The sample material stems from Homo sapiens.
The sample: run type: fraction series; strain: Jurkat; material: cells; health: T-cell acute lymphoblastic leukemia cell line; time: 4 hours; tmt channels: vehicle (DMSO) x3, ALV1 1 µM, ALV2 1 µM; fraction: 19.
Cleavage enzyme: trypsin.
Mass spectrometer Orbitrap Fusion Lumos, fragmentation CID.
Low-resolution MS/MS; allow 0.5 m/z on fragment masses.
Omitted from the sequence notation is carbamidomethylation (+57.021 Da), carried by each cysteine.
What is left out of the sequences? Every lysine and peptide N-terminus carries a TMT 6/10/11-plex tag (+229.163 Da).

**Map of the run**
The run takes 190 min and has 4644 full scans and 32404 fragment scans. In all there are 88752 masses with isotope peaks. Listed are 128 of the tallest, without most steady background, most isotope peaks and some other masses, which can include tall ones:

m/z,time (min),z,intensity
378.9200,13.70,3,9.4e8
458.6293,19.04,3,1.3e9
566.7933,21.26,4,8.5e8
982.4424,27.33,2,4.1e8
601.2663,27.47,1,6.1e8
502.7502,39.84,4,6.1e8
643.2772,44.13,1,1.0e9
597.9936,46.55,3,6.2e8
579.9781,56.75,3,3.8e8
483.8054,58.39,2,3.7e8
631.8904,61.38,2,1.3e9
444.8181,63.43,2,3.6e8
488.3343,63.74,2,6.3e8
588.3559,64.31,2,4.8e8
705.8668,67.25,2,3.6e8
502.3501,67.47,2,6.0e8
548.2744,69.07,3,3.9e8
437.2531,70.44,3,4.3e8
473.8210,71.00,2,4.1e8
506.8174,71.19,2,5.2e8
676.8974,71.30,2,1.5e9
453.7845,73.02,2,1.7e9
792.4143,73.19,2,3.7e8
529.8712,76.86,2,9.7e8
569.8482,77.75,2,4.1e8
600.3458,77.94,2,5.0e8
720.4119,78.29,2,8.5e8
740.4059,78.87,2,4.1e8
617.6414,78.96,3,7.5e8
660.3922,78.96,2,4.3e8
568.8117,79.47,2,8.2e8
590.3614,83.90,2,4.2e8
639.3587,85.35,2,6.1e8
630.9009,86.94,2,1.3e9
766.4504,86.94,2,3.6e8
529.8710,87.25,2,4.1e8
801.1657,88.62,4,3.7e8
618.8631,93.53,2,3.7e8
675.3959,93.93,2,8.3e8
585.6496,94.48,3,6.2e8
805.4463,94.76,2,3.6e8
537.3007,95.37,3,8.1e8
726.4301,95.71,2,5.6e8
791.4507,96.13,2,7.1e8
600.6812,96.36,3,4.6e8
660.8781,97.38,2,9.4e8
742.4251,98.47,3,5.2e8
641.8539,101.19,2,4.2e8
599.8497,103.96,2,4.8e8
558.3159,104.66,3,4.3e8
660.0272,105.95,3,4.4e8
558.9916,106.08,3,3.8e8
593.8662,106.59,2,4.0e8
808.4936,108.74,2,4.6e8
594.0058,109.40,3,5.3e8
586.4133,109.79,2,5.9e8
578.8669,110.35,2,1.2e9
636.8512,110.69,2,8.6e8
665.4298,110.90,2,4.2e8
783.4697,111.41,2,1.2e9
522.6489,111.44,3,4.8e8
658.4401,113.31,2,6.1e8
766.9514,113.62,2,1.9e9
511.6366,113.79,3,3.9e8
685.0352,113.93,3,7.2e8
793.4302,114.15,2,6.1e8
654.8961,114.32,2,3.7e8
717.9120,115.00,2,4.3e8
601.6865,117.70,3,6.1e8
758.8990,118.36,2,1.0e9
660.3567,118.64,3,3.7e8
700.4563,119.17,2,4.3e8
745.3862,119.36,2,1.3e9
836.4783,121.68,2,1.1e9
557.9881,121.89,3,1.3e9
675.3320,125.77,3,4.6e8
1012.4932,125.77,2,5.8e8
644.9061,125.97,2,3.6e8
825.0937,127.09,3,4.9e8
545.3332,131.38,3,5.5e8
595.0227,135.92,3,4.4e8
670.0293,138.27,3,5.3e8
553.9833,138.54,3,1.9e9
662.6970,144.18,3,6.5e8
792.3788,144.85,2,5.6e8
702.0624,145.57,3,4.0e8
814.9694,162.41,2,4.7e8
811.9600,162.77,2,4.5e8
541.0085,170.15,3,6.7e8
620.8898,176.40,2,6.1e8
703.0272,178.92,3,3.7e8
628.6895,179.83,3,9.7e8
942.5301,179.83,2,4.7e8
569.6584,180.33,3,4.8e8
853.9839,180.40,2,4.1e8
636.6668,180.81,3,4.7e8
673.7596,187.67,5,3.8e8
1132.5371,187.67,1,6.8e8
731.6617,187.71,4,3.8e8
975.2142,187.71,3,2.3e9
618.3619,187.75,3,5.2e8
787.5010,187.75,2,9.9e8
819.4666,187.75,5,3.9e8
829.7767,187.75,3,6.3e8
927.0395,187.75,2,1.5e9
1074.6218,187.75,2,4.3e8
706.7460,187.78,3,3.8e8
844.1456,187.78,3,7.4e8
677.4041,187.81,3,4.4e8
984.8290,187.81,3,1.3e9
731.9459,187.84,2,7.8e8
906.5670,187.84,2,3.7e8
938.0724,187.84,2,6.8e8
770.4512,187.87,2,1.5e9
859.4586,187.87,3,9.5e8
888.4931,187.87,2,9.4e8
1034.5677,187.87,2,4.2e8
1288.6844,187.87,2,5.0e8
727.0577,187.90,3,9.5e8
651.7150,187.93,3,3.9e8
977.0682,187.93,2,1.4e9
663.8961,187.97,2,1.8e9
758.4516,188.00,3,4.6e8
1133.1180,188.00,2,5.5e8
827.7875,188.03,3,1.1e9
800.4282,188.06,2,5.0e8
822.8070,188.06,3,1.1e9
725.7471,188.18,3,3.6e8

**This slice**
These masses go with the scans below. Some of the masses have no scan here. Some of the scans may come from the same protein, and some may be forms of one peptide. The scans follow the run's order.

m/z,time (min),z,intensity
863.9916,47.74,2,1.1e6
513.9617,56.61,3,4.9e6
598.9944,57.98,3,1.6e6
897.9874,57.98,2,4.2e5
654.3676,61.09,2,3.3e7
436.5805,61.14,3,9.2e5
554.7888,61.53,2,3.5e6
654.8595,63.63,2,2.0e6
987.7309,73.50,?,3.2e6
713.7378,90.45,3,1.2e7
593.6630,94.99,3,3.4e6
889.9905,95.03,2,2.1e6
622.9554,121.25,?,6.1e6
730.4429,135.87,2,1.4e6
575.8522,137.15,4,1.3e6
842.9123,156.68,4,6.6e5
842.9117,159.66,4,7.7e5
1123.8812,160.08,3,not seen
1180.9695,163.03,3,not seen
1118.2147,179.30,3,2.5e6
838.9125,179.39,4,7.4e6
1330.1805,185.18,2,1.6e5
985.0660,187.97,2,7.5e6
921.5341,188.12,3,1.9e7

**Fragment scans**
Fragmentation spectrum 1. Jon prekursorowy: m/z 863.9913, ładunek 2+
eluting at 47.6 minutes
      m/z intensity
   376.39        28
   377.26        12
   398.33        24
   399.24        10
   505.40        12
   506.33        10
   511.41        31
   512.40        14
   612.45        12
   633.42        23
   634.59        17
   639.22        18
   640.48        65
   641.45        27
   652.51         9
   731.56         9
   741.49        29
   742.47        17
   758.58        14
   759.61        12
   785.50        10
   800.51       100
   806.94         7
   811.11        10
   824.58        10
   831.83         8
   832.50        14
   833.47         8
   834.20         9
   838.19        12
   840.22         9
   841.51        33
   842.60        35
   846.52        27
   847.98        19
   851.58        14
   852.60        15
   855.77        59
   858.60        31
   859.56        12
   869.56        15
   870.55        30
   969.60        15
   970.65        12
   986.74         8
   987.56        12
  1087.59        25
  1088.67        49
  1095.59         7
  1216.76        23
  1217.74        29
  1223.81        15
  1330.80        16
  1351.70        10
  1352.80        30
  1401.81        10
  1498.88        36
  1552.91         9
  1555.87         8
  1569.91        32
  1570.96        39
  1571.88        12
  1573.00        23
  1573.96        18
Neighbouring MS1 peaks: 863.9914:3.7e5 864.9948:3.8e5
Interpretation: PALETQPQQEK
Reliability: very strong, 99%
Protein: Soluble lamin-associated protein of 75 kDa (FAM169A, Q9Y6X4)
Identified fragments:
mz,ion
376.39,y1
505.40,y2
633.42,y3
858.60,y5
986.74,y6
1087.59,y7
1216.76,y8
398.33,b2
511.41,b3
640.48,b4
741.49,b5
869.56,b6
1351.70,b10
969.60,y6-NH3
851.58,b6-H2O
852.60,b6-NH3
612.45,a4
641.45,b4 isotope
742.47,b5 isotope
859.56,y5 isotope

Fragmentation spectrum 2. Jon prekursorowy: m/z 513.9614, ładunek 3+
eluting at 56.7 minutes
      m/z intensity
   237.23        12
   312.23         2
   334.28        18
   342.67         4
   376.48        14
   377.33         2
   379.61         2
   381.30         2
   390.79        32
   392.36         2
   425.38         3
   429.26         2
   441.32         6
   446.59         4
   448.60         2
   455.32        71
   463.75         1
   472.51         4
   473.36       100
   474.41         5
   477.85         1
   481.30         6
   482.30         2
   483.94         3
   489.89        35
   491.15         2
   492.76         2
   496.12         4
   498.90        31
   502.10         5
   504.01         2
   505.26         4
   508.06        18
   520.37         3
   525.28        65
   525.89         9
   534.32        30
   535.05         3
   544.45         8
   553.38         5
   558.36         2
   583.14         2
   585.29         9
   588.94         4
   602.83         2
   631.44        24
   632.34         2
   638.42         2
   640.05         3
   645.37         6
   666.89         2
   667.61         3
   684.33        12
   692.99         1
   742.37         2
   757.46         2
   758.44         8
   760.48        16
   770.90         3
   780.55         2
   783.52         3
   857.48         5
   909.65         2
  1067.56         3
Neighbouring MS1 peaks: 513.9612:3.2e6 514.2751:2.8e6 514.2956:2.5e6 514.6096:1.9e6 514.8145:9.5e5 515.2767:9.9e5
Interpretation: WHNLESAPK
Reliability: very strong, 99%
Protein: Kelch-like protein 11 (KLHL11, Q9NVR0)
Identified fragments:
mz,ion
376.48,y1
473.36,y2
237.23,y2 2+
544.45,y3
631.44,y4
760.48,y5
553.38,b2
334.28,b3 2+
390.79,b4 2+
909.65,b5
455.32,b5 2+
498.90,b6 2+
1067.56,b7
534.32,b7 2+
489.89,b6-H2O 2+
525.28,a2 or b7-H2O 2+
508.06,precursor-H2O 3+
377.33,y1 isotope
474.41,y2 isotope
632.34,y4 isotope

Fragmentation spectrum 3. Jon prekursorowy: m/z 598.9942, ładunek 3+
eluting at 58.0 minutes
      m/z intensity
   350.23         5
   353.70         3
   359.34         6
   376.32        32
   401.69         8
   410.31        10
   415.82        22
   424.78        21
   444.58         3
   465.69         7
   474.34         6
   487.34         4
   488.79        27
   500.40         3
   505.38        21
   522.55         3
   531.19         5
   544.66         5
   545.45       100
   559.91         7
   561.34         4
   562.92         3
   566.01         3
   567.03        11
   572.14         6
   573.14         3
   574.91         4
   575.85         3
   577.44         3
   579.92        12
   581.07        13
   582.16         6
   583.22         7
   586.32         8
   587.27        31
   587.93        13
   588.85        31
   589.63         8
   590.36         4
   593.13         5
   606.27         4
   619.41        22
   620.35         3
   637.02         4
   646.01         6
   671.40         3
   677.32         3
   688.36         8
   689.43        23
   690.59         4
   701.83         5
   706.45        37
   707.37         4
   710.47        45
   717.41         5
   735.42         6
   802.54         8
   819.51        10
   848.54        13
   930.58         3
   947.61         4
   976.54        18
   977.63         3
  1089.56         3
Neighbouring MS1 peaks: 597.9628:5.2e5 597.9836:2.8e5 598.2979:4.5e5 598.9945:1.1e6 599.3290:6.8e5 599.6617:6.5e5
Interpretation: SPM(+15.99)SSLQISNEK
Reliability: very strong, 99%
Protein: Death domain-associated protein 6 (DAXX, Q9UER7)
Identified fragments:
mz,ion
376.32,y1
505.38,y2
619.41,y3
706.45,y4
819.51,y5
410.31,y5 2+
947.61,y6
474.34,y6 2+
561.34,b3
735.42,b5
848.54,b6
424.78,b6 2+
976.54,b7
488.79,b7 2+
1089.56,b8
545.45,b8 2+
588.85,b9 2+
710.47,b11 2+
487.34,y2-H2O
689.43,y4-NH3
802.54,y5-NH3
717.41,b5-H2O
415.82,b6-H2O 2+
579.92,b9-H2O 2+
690.59,y4-NH3 isotope
977.63,b7 isotope

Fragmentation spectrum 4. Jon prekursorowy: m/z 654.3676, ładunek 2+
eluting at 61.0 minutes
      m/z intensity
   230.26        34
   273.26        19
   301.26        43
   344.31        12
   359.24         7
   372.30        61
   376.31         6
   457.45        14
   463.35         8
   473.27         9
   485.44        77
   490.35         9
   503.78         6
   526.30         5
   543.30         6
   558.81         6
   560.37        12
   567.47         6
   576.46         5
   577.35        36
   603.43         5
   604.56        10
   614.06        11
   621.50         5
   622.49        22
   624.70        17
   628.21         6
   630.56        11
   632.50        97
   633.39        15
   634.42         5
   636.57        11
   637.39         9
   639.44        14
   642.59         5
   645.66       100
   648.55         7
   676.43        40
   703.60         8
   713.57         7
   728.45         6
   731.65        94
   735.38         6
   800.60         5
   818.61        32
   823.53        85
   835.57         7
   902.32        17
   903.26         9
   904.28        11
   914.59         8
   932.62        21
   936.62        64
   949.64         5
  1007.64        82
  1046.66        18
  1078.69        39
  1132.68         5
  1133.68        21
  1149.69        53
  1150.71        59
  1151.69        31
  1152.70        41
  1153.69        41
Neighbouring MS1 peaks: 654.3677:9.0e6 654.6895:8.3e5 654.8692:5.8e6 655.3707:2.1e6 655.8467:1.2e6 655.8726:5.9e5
Interpretation: AALFVSNNSR
Reliability: very strong, 99%
Protein: Chronophin (PDXP, Q96GD0)
Identified fragments:
mz,ion
376.31,y3
490.35,y4
577.35,y5
676.43,y6
823.53,y7
936.62,y8
1007.64,y9
301.26,b1
372.30,b2
485.44,b3
632.50,b4
731.65,b5
818.61,b6
932.62,b7
1046.66,b8
1133.68,b9
359.24,y3-NH3
473.27,y4-NH3
560.37,y5-NH3
713.57,b5-H2O
800.60,b6-H2O
914.59,b7-H2O
273.26,a1
344.31,a2
457.45,a3
604.56,a4
703.60,a5
645.66,precursor-H2O 2+
633.39,b4 isotope

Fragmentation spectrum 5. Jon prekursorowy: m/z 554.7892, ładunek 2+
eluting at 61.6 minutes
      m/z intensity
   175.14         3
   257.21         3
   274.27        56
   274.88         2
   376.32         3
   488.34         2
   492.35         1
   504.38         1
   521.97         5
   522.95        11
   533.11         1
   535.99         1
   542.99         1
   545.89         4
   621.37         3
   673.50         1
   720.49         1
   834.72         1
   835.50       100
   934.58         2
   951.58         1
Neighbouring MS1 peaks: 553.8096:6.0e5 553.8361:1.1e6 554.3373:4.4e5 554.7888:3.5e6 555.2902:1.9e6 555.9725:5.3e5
Interpretation: MMEVDVR
Reliability: very strong, 99%
Protein: Sphingosine-1-phosphate lyase 1 (SGPL1, O95470)
Identified fragments:
mz,ion
175.14,y1
274.27,y2
492.35,b2
621.37,b3
720.49,b4
835.50,b5
934.58,b6
257.21,y2-NH3
545.89,precursor-H2O 2+

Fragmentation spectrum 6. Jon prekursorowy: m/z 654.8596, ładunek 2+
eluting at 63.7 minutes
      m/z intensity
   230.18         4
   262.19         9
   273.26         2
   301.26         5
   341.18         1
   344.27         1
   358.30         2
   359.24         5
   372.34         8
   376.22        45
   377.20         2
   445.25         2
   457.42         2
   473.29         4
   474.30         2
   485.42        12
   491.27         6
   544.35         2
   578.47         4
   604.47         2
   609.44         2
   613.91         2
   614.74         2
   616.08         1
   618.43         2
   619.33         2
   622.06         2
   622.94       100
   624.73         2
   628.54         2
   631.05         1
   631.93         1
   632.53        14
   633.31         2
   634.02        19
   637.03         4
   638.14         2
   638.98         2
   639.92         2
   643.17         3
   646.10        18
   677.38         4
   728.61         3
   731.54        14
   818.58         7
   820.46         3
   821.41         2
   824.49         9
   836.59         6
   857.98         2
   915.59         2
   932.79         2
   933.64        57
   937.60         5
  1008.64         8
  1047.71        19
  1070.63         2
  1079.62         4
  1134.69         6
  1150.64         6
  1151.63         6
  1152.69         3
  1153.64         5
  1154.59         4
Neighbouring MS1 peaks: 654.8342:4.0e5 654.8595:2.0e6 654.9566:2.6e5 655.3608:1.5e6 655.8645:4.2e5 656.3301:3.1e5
Against scan 4, the neutral mass is about 0.98 Da heavier. Shared peaks include scan 4's b1, b2, b3, b4, b5, b6 and y3.
Interpretation: AALFVSN(+0.98)NSR
Reliability: strong, 95%
Protein: Chronophin (PDXP, Q96GD0)
Identified fragments:
mz,ion
262.19,y2
376.22,y3
491.27,y4
578.47,y5
677.38,y6
824.49,y7
937.60,y8
1008.64,y9
301.26,b1
372.34,b2
485.42,b3
632.53,b4
731.54,b5
818.58,b6
933.64,b7
1047.71,b8
1134.69,b9
359.24,y3-NH3
473.29,y4-H2O
273.26,a1
604.47,a4
646.10,precursor-H2O 2+
377.20,y3 isotope

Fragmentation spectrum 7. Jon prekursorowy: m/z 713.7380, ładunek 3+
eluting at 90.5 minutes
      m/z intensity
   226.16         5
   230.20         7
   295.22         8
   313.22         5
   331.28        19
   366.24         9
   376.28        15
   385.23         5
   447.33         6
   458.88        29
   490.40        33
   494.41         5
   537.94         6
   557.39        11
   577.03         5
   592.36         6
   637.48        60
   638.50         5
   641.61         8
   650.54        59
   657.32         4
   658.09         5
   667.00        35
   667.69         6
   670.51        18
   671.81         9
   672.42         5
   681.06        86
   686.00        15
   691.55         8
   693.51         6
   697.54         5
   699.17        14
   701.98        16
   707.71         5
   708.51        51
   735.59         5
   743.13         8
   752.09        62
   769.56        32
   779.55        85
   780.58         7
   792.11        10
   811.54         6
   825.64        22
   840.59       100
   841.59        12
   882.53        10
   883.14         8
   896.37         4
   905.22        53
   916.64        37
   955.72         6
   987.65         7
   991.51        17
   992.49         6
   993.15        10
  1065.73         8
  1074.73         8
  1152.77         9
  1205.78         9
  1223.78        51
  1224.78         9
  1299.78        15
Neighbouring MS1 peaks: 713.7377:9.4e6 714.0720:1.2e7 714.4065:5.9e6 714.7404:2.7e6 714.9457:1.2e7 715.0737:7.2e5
Interpretation: TPEIVAPQSAHAAFNK
Reliability: very strong, 99%
Protein: Sphingosine-1-phosphate lyase 1 (SGPL1, O95470)
Identified fragments:
mz,ion
376.28,y1
490.40,y2
637.48,y3
708.51,y4
779.55,y5
916.64,y6
458.88,y6 2+
987.65,y7
494.41,y7 2+
1074.73,y8
537.94,y8 2+
1299.78,y10
650.54,y10 2+
686.00,y11 2+
735.59,y12 2+
792.11,y13 2+
905.22,y15 2+
331.28,b1
557.39,b3
670.51,b4
769.56,b5
840.59,b6
1065.73,b8
1152.77,b9
577.03,b9 2+
1223.78,b10
681.06,b11 2+
752.09,b13 2+
825.64,b14 2+
882.53,b15 2+
691.55,y4-NH3
641.61,y10-H2O 2+
1205.78,b10-H2O
743.13,b13-H2O 2+
638.50,y3 isotope
780.58,y5 isotope
841.59,b6 isotope
1224.78,b10 isotope

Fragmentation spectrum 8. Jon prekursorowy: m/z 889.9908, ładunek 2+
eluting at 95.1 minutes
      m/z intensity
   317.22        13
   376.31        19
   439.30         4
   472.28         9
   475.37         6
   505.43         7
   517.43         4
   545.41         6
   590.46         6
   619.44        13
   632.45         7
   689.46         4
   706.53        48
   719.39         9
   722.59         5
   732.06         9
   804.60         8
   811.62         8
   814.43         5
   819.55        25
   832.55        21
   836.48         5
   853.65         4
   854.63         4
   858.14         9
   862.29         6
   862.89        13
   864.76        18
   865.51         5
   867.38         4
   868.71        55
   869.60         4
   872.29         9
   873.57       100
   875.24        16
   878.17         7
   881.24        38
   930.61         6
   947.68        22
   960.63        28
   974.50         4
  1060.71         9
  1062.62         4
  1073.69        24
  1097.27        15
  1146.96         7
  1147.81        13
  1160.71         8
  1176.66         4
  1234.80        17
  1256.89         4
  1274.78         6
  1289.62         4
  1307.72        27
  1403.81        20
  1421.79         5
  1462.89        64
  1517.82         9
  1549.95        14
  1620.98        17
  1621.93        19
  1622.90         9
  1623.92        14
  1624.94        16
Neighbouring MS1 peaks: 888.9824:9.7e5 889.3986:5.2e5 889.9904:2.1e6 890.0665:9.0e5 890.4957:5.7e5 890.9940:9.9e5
Compared with scan 3, the neutral mass is about 15.99 Da lighter. Recurring here: scan 3's y1, y2, y3, y4, y5 and y6. Moved by the same mass: scan 3's b3 to 545.41, b5 to 719.39, b6 to 832.55, b7 to 960.63, b8 to 1073.69.
Interpretation: SPMSSLQISNEK
Reliability: very strong, 99%
Protein: Death domain-associated protein 6 (DAXX, Q9UER7)
Identified fragments:
mz,ion
376.31,y1
505.43,y2
619.44,y3
706.53,y4
819.55,y5
947.68,y6
1060.71,y7
1147.81,y8
1234.80,y9
1462.89,y11
732.06,y11 2+
317.22,b1
545.41,b3
632.45,b4
719.39,b5
832.55,b6
960.63,b7
1073.69,b8
1160.71,b9
1274.78,b10
1403.81,b11
689.46,y4-NH3
930.61,y6-NH3
814.43,b6-H2O
1256.89,b10-H2O
517.43,a3
804.60,a6
881.24,precursor-H2O 2+

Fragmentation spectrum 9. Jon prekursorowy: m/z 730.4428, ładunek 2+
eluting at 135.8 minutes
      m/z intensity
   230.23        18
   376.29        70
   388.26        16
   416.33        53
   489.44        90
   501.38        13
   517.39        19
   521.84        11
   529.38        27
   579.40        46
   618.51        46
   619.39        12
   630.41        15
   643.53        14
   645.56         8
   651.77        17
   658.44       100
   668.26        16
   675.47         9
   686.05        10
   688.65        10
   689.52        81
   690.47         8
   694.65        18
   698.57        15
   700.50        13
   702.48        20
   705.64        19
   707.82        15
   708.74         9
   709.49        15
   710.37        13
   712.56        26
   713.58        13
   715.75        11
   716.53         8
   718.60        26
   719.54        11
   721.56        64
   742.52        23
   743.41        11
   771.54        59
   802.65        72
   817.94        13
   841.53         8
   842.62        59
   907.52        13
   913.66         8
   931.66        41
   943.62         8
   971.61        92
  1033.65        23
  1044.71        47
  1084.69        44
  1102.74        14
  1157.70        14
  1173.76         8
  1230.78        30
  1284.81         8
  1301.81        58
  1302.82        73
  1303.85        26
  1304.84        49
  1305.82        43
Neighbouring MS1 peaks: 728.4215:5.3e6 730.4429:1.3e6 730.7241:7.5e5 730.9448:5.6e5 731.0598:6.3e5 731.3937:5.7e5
Interpretation: GELELAELK
Reliability: very strong, 99%
Protein: Exonuclease V (EXO5, Q9H790)
Identified fragments:
mz,ion
376.29,y1
489.44,y2
618.51,y3
689.52,y4
802.65,y5
931.66,y6
1044.71,y7
1173.76,y8
416.33,b2
529.38,b3
658.44,b4
771.54,b5
842.62,b6
971.61,b7
1084.69,b8
913.66,y6-H2O
388.26,a2
501.38,a3
630.41,a4
943.62,a7
721.56,precursor-H2O 2+
619.39,y3 isotope
690.47,y4 isotope

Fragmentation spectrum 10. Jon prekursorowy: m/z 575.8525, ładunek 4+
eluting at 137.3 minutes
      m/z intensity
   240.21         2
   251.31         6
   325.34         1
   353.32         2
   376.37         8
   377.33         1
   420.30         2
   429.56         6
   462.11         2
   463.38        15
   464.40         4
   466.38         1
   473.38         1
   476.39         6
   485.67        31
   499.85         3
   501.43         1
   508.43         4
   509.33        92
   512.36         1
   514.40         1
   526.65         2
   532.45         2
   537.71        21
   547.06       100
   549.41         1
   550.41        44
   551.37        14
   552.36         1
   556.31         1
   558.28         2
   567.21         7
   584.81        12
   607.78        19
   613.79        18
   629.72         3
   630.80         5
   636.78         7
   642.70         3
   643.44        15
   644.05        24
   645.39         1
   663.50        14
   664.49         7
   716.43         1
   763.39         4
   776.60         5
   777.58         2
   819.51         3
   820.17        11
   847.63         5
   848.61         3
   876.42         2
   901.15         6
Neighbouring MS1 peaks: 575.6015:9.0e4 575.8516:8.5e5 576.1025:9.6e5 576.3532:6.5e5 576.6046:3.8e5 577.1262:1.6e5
Interpretation: RDPLVQLPHPAALISSK
Reliability: very strong, 99%
Protein: TBC1 domain family member 25 (TBC1D25, Q3MII6)
Identified fragments:
mz,ion
376.37,y1
463.38,y2
550.41,y3
663.50,y4
776.60,y5
847.63,y6
508.43,y8 2+
251.31,b2 2+
643.44,b9 2+
485.67,b11 3+
509.33,b12 3+
819.51,b13 2+
547.06,b13 3+
584.81,b14 3+
613.79,b15 3+
607.78,b15-H2O 3+ or b15-NH3 3+
377.33,y1 isotope
464.40,y2 isotope
551.37,y3 isotope
664.49,y4 isotope
777.58,y5 isotope
848.61,y6 isotope

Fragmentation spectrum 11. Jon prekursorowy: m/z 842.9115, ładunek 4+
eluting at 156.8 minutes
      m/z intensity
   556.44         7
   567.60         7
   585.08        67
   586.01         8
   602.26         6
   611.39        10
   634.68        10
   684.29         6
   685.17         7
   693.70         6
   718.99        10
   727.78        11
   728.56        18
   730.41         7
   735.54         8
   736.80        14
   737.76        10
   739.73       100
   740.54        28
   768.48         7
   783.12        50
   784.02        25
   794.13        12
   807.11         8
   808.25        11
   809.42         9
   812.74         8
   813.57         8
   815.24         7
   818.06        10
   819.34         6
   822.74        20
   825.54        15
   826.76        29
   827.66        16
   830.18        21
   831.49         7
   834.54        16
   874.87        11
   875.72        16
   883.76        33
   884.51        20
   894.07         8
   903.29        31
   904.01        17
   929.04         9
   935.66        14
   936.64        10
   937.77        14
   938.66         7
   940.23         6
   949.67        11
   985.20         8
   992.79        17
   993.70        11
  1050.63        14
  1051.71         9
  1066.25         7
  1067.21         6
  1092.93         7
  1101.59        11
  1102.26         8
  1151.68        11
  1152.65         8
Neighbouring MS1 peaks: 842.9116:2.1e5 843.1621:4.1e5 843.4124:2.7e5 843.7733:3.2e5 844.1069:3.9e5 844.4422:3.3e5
Interpretation: LGSTFSLDTSM(+15.99)SMNSSPLVGPECDHPK
Reliability: moderate, 80%
Could also be: LGSTFSLDTSMSM(+15.99)NSSPLVGPECDHPK (very weak, 20%)
These differ only in where the modification sits.
Protein: E3 ubiquitin-protein ligase CBL (CBL, P22681)
Identified fragments for the first candidate:
mz,ion
556.44,y7 2+
585.08,y8 2+
739.73,y11 2+
783.12,y12 2+
826.76,y13 2+
883.76,y14 2+
992.79,y16 2+
1066.25,y17 2+
735.54,b5
822.74,b6
935.66,b7
1050.63,b8
903.29,b15 2+
894.07,b15-H2O 2+
936.64,b7 isotope

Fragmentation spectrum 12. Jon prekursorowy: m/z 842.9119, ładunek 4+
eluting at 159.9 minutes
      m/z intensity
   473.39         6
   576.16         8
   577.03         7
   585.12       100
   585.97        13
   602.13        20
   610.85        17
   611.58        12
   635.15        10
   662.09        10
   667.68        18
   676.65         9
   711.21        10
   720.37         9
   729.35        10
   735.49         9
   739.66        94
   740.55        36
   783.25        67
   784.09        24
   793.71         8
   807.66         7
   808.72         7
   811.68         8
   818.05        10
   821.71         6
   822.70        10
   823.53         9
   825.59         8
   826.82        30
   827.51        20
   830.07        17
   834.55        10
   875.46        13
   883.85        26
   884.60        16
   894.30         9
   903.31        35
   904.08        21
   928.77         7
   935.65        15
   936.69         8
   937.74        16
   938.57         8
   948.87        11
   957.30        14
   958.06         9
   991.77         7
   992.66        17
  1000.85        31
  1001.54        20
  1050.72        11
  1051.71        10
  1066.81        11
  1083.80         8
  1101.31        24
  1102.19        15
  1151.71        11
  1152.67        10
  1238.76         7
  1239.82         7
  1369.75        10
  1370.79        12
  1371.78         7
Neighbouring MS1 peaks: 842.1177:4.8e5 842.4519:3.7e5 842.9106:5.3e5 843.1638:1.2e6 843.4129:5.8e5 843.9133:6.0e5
Interpretation: LGSTFSLDTSMSM(+15.99)NSSPLVGPECDHPK
Reliability: weak, 55%
Could also be: LGSTFSLDTSM(+15.99)SMNSSPLVGPECDHPK (weak, 45%)
These differ only in where the modification sits.
Protein: E3 ubiquitin-protein ligase CBL (CBL, P22681)
Identified fragments for the first candidate:
mz,ion
473.39,y2
585.12,y8 2+
739.66,y11 2+
783.25,y12 2+
826.82,y13 2+
883.85,y14 2+
957.30,y15 2+
1000.85,y16 2+
711.21,y17 3+
735.49,b5
935.65,b7
1050.72,b8
1151.71,b9
1238.76,b10
1369.75,b11
903.31,b15 2+
1101.31,b19 2+
936.69,b7 isotope
1239.82,b10 isotope

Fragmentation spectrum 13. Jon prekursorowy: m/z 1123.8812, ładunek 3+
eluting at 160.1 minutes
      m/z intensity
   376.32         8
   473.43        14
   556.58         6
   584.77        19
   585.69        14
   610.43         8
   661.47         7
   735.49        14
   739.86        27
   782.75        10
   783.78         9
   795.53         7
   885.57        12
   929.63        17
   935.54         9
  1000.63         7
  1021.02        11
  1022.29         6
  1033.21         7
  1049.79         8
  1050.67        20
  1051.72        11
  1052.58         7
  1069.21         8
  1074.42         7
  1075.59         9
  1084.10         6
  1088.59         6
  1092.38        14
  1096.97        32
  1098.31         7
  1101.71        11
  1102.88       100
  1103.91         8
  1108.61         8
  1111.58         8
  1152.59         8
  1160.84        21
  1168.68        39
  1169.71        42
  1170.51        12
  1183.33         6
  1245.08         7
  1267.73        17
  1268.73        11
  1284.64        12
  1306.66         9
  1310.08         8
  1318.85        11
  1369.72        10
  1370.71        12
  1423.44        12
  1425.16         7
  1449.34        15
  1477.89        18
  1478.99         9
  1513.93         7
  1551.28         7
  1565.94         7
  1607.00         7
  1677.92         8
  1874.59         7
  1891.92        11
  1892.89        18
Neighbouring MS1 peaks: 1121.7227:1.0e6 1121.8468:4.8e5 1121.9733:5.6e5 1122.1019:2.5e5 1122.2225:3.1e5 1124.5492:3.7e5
Interpretation: LGSTFSLDTSMSM(+15.99)NSSPLVGPECDHPK picked at isotope +1
Reliability: strong, 90%
Could also be: LGSTFSLDTSM(+15.99)SMNSSPLVGPECDHPK picked at isotope +1 (very weak, 5%)
These differ only in where the modification sits.
Protein: E3 ubiquitin-protein ligase CBL (CBL, P22681)
Identified fragments for the first candidate:
mz,ion
376.32,y1
473.43,y2
610.43,y3
885.57,y5
1111.58,y7
556.58,y7 2+
1168.68,y8
1267.73,y9
1477.89,y11
1000.63,y16 2+
1513.93,y26 2+
735.49,b5
935.54,b7
1050.67,b8
1369.72,b11
1891.92,b16
1092.38,b19-H2O 2+
1268.73,y9 isotope
1478.99,y11 isotope

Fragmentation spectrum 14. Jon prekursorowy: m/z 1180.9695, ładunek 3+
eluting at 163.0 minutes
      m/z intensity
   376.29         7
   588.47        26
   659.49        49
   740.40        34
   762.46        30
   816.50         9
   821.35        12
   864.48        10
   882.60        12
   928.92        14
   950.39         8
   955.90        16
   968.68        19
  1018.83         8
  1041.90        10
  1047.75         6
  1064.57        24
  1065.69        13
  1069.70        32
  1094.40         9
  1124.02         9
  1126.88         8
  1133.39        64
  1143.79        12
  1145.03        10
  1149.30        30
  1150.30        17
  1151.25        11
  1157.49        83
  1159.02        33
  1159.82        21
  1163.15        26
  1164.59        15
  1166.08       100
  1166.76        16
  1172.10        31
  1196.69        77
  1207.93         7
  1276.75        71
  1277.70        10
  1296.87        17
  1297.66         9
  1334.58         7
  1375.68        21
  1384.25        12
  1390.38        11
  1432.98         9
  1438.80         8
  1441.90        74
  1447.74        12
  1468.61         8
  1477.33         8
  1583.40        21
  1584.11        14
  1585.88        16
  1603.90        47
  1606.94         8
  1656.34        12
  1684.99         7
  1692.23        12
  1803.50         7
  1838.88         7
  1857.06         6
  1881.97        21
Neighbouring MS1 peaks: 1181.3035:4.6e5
Interpretation: NSSEDSTNLVPLVVESSKPPEVDAPDK
Reliability: very strong, 99%
Protein: Soluble lamin-associated protein of 75 kDa (FAM169A, Q9Y6X4)
Identified fragments:
mz,ion
376.29,y1
588.47,y3
659.49,y4
1196.69,y9
1857.06,y13
928.92,y13 2+
1133.39,y17 2+
1390.38,y22 2+
1447.74,y23 2+
762.46,b5
950.39,b7
1064.57,b8
1276.75,b10
1585.88,b13
1684.99,b14
1384.25,b22 2+
1441.90,b23 2+
1477.33,b24 2+
1583.40,b26 2+
1438.80,y23-H2O 2+
1432.98,b23-H2O 2+
1468.61,b24-H2O 2+
1065.69,b8 isotope
1277.70,b10 isotope

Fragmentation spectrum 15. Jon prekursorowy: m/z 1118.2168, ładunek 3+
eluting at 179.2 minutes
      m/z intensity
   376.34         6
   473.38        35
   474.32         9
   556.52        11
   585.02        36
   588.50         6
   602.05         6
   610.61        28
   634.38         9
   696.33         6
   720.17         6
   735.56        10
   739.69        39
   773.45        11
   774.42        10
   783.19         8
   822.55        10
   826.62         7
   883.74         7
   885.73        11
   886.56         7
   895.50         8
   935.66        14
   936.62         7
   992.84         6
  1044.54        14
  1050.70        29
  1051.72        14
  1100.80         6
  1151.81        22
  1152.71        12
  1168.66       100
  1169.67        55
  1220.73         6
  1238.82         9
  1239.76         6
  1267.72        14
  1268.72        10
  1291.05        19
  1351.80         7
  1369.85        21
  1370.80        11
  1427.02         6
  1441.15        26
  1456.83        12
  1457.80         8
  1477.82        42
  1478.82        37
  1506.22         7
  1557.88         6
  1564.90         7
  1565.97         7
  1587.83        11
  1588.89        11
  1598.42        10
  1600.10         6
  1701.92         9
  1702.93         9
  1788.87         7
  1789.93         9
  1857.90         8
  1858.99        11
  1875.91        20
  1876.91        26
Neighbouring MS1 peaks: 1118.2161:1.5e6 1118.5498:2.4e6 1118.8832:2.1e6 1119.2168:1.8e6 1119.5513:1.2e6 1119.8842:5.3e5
Interpretation: LGSTFSLDTSMSMNSSPLVGPECDHPK
Reliability: very strong, 99%
Protein: E3 ubiquitin-protein ligase CBL (CBL, P22681)
Identified fragments:
mz,ion
376.34,y1
473.38,y2
610.61,y3
556.52,y7 2+
1168.66,y8
585.02,y8 2+
1267.72,y9
634.38,y9 2+
1477.82,y11
739.69,y11 2+
1564.90,y12
783.19,y12 2+
826.62,y13 2+
883.74,y14 2+
992.84,y16 2+
588.50,b4
735.56,b5
822.55,b6
935.66,b7
1050.70,b8
1238.82,b10
1369.85,b11
1456.83,b12
1587.83,b13
1701.92,b14
1788.87,b15
1875.91,b16
1441.15,b25 2+
1220.73,b10-H2O
1351.80,b11-H2O
1857.90,b16-H2O
474.32,y2 isotope
936.62,b7 isotope
1051.72,b8 isotope
1169.67,y8 isotope
1239.76,b10 isotope
1268.72,y9 isotope
1370.80,b11 isotope
1457.80,b12 isotope
1478.82,y11 isotope
1565.97,y12 isotope
1588.89,b13 isotope
1702.93,b14 isotope
1789.93,b15 isotope
1876.91,b16 isotope

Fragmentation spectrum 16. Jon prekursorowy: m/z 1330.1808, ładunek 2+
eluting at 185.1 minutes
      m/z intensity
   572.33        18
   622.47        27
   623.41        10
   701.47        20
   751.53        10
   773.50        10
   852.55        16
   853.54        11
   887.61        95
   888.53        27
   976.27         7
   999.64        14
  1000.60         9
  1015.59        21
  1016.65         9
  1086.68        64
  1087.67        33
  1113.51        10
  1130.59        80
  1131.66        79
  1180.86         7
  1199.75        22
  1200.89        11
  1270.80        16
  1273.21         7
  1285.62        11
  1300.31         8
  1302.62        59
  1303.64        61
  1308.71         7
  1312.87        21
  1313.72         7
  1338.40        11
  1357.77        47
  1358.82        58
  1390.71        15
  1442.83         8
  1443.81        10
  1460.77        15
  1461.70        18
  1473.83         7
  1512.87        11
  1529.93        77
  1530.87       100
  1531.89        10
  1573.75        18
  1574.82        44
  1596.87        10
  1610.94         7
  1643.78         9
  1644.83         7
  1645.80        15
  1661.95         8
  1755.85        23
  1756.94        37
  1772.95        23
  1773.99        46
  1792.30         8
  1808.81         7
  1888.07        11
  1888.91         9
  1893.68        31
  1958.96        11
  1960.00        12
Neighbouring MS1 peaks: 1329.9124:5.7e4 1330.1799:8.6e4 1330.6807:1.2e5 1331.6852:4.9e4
Interpretation: TIQEADQDGDSAISFTEFVK
Reliability: very strong, 99%
Protein: Calcineurin B homologous protein 1 (CHP1, Q99653)
Identified fragments:
mz,ion
622.47,y3
751.53,y4
852.55,y5
999.64,y6
1086.68,y7
1199.75,y8
1270.80,y9
1357.77,y10
1529.93,y12
1772.95,y14
1888.07,y15
1958.96,y16
572.33,b3
701.47,b4
887.61,b6
1015.59,b7
1130.59,b8
1302.62,b10
1460.77,b12
1573.75,b13
1512.87,y12-NH3
1755.85,y14-NH3
1113.51,b8-NH3
1285.62,b10-NH3
1442.83,b12-H2O
1643.78,b14-NH3
623.41,y3 isotope
853.54,y5 isotope
888.53,b6 isotope
1000.60,y6 isotope
1016.65,b7 isotope
1087.67,y7 isotope
1200.89,y8 isotope
1888.91,y15 isotope
1960.00,y16 isotope

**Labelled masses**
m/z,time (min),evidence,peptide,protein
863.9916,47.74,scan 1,PALETQPQQEK,FAM169A
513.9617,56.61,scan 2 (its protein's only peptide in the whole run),WHNLESAPK,KLHL11 (rests on one peptide)
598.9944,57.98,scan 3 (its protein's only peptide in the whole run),SPM(+15.99)SSLQISNEK,DAXX (rests on one peptide)
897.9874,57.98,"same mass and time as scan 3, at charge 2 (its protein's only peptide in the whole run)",SPM(+15.99)SSLQISNEK,DAXX (rests on one peptide)
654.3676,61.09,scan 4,AALFVSNNSR,PDXP
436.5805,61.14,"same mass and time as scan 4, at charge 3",AALFVSNNSR,PDXP
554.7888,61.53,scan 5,MMEVDVR,SGPL1
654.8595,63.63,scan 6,AALFVSN(+0.98)NSR,PDXP
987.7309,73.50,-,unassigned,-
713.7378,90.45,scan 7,TPEIVAPQSAHAAFNK,SGPL1
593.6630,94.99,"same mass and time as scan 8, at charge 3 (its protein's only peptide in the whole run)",SPMSSLQISNEK,DAXX (rests on one peptide)
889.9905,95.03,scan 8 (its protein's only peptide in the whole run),SPMSSLQISNEK,DAXX (rests on one peptide)
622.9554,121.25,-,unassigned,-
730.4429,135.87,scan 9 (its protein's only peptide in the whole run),GELELAELK,EXO5 (rests on one peptide)
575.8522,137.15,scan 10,RDPLVQLPHPAALISSK,TBC1D25
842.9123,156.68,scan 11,LGSTFSLDTSM(+15.99)SMNSSPLVGPECDHPK (site uncertain),CBL
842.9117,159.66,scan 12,LGSTFSLDTSMSM(+15.99)NSSPLVGPECDHPK (site uncertain),CBL
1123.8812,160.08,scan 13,LGSTFSLDTSMSM(+15.99)NSSPLVGPECDHPK picked at isotope +1 (site uncertain),CBL
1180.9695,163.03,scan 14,NSSEDSTNLVPLVVESSKPPEVDAPDK,FAM169A
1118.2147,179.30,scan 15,LGSTFSLDTSMSMNSSPLVGPECDHPK,CBL
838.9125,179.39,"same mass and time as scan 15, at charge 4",LGSTFSLDTSMSMNSSPLVGPECDHPK,CBL
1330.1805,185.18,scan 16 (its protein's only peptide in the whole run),TIQEADQDGDSAISFTEFVK,CHP1 (rests on one peptide)
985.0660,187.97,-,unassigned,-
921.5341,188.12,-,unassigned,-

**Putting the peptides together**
- Scans 1 and 14: 2 peptides of Soluble lamin-associated protein of 75 kDa (FAM169A, Q9Y6X4). These scans cover residues 405-415 and 462-488 of its 670 residues.
- Scans 5 and 7: 2 peptides of Sphingosine-1-phosphate lyase 1 (SGPL1, O95470). These scans cover residues 232-247 and 264-270 of its 568 residues.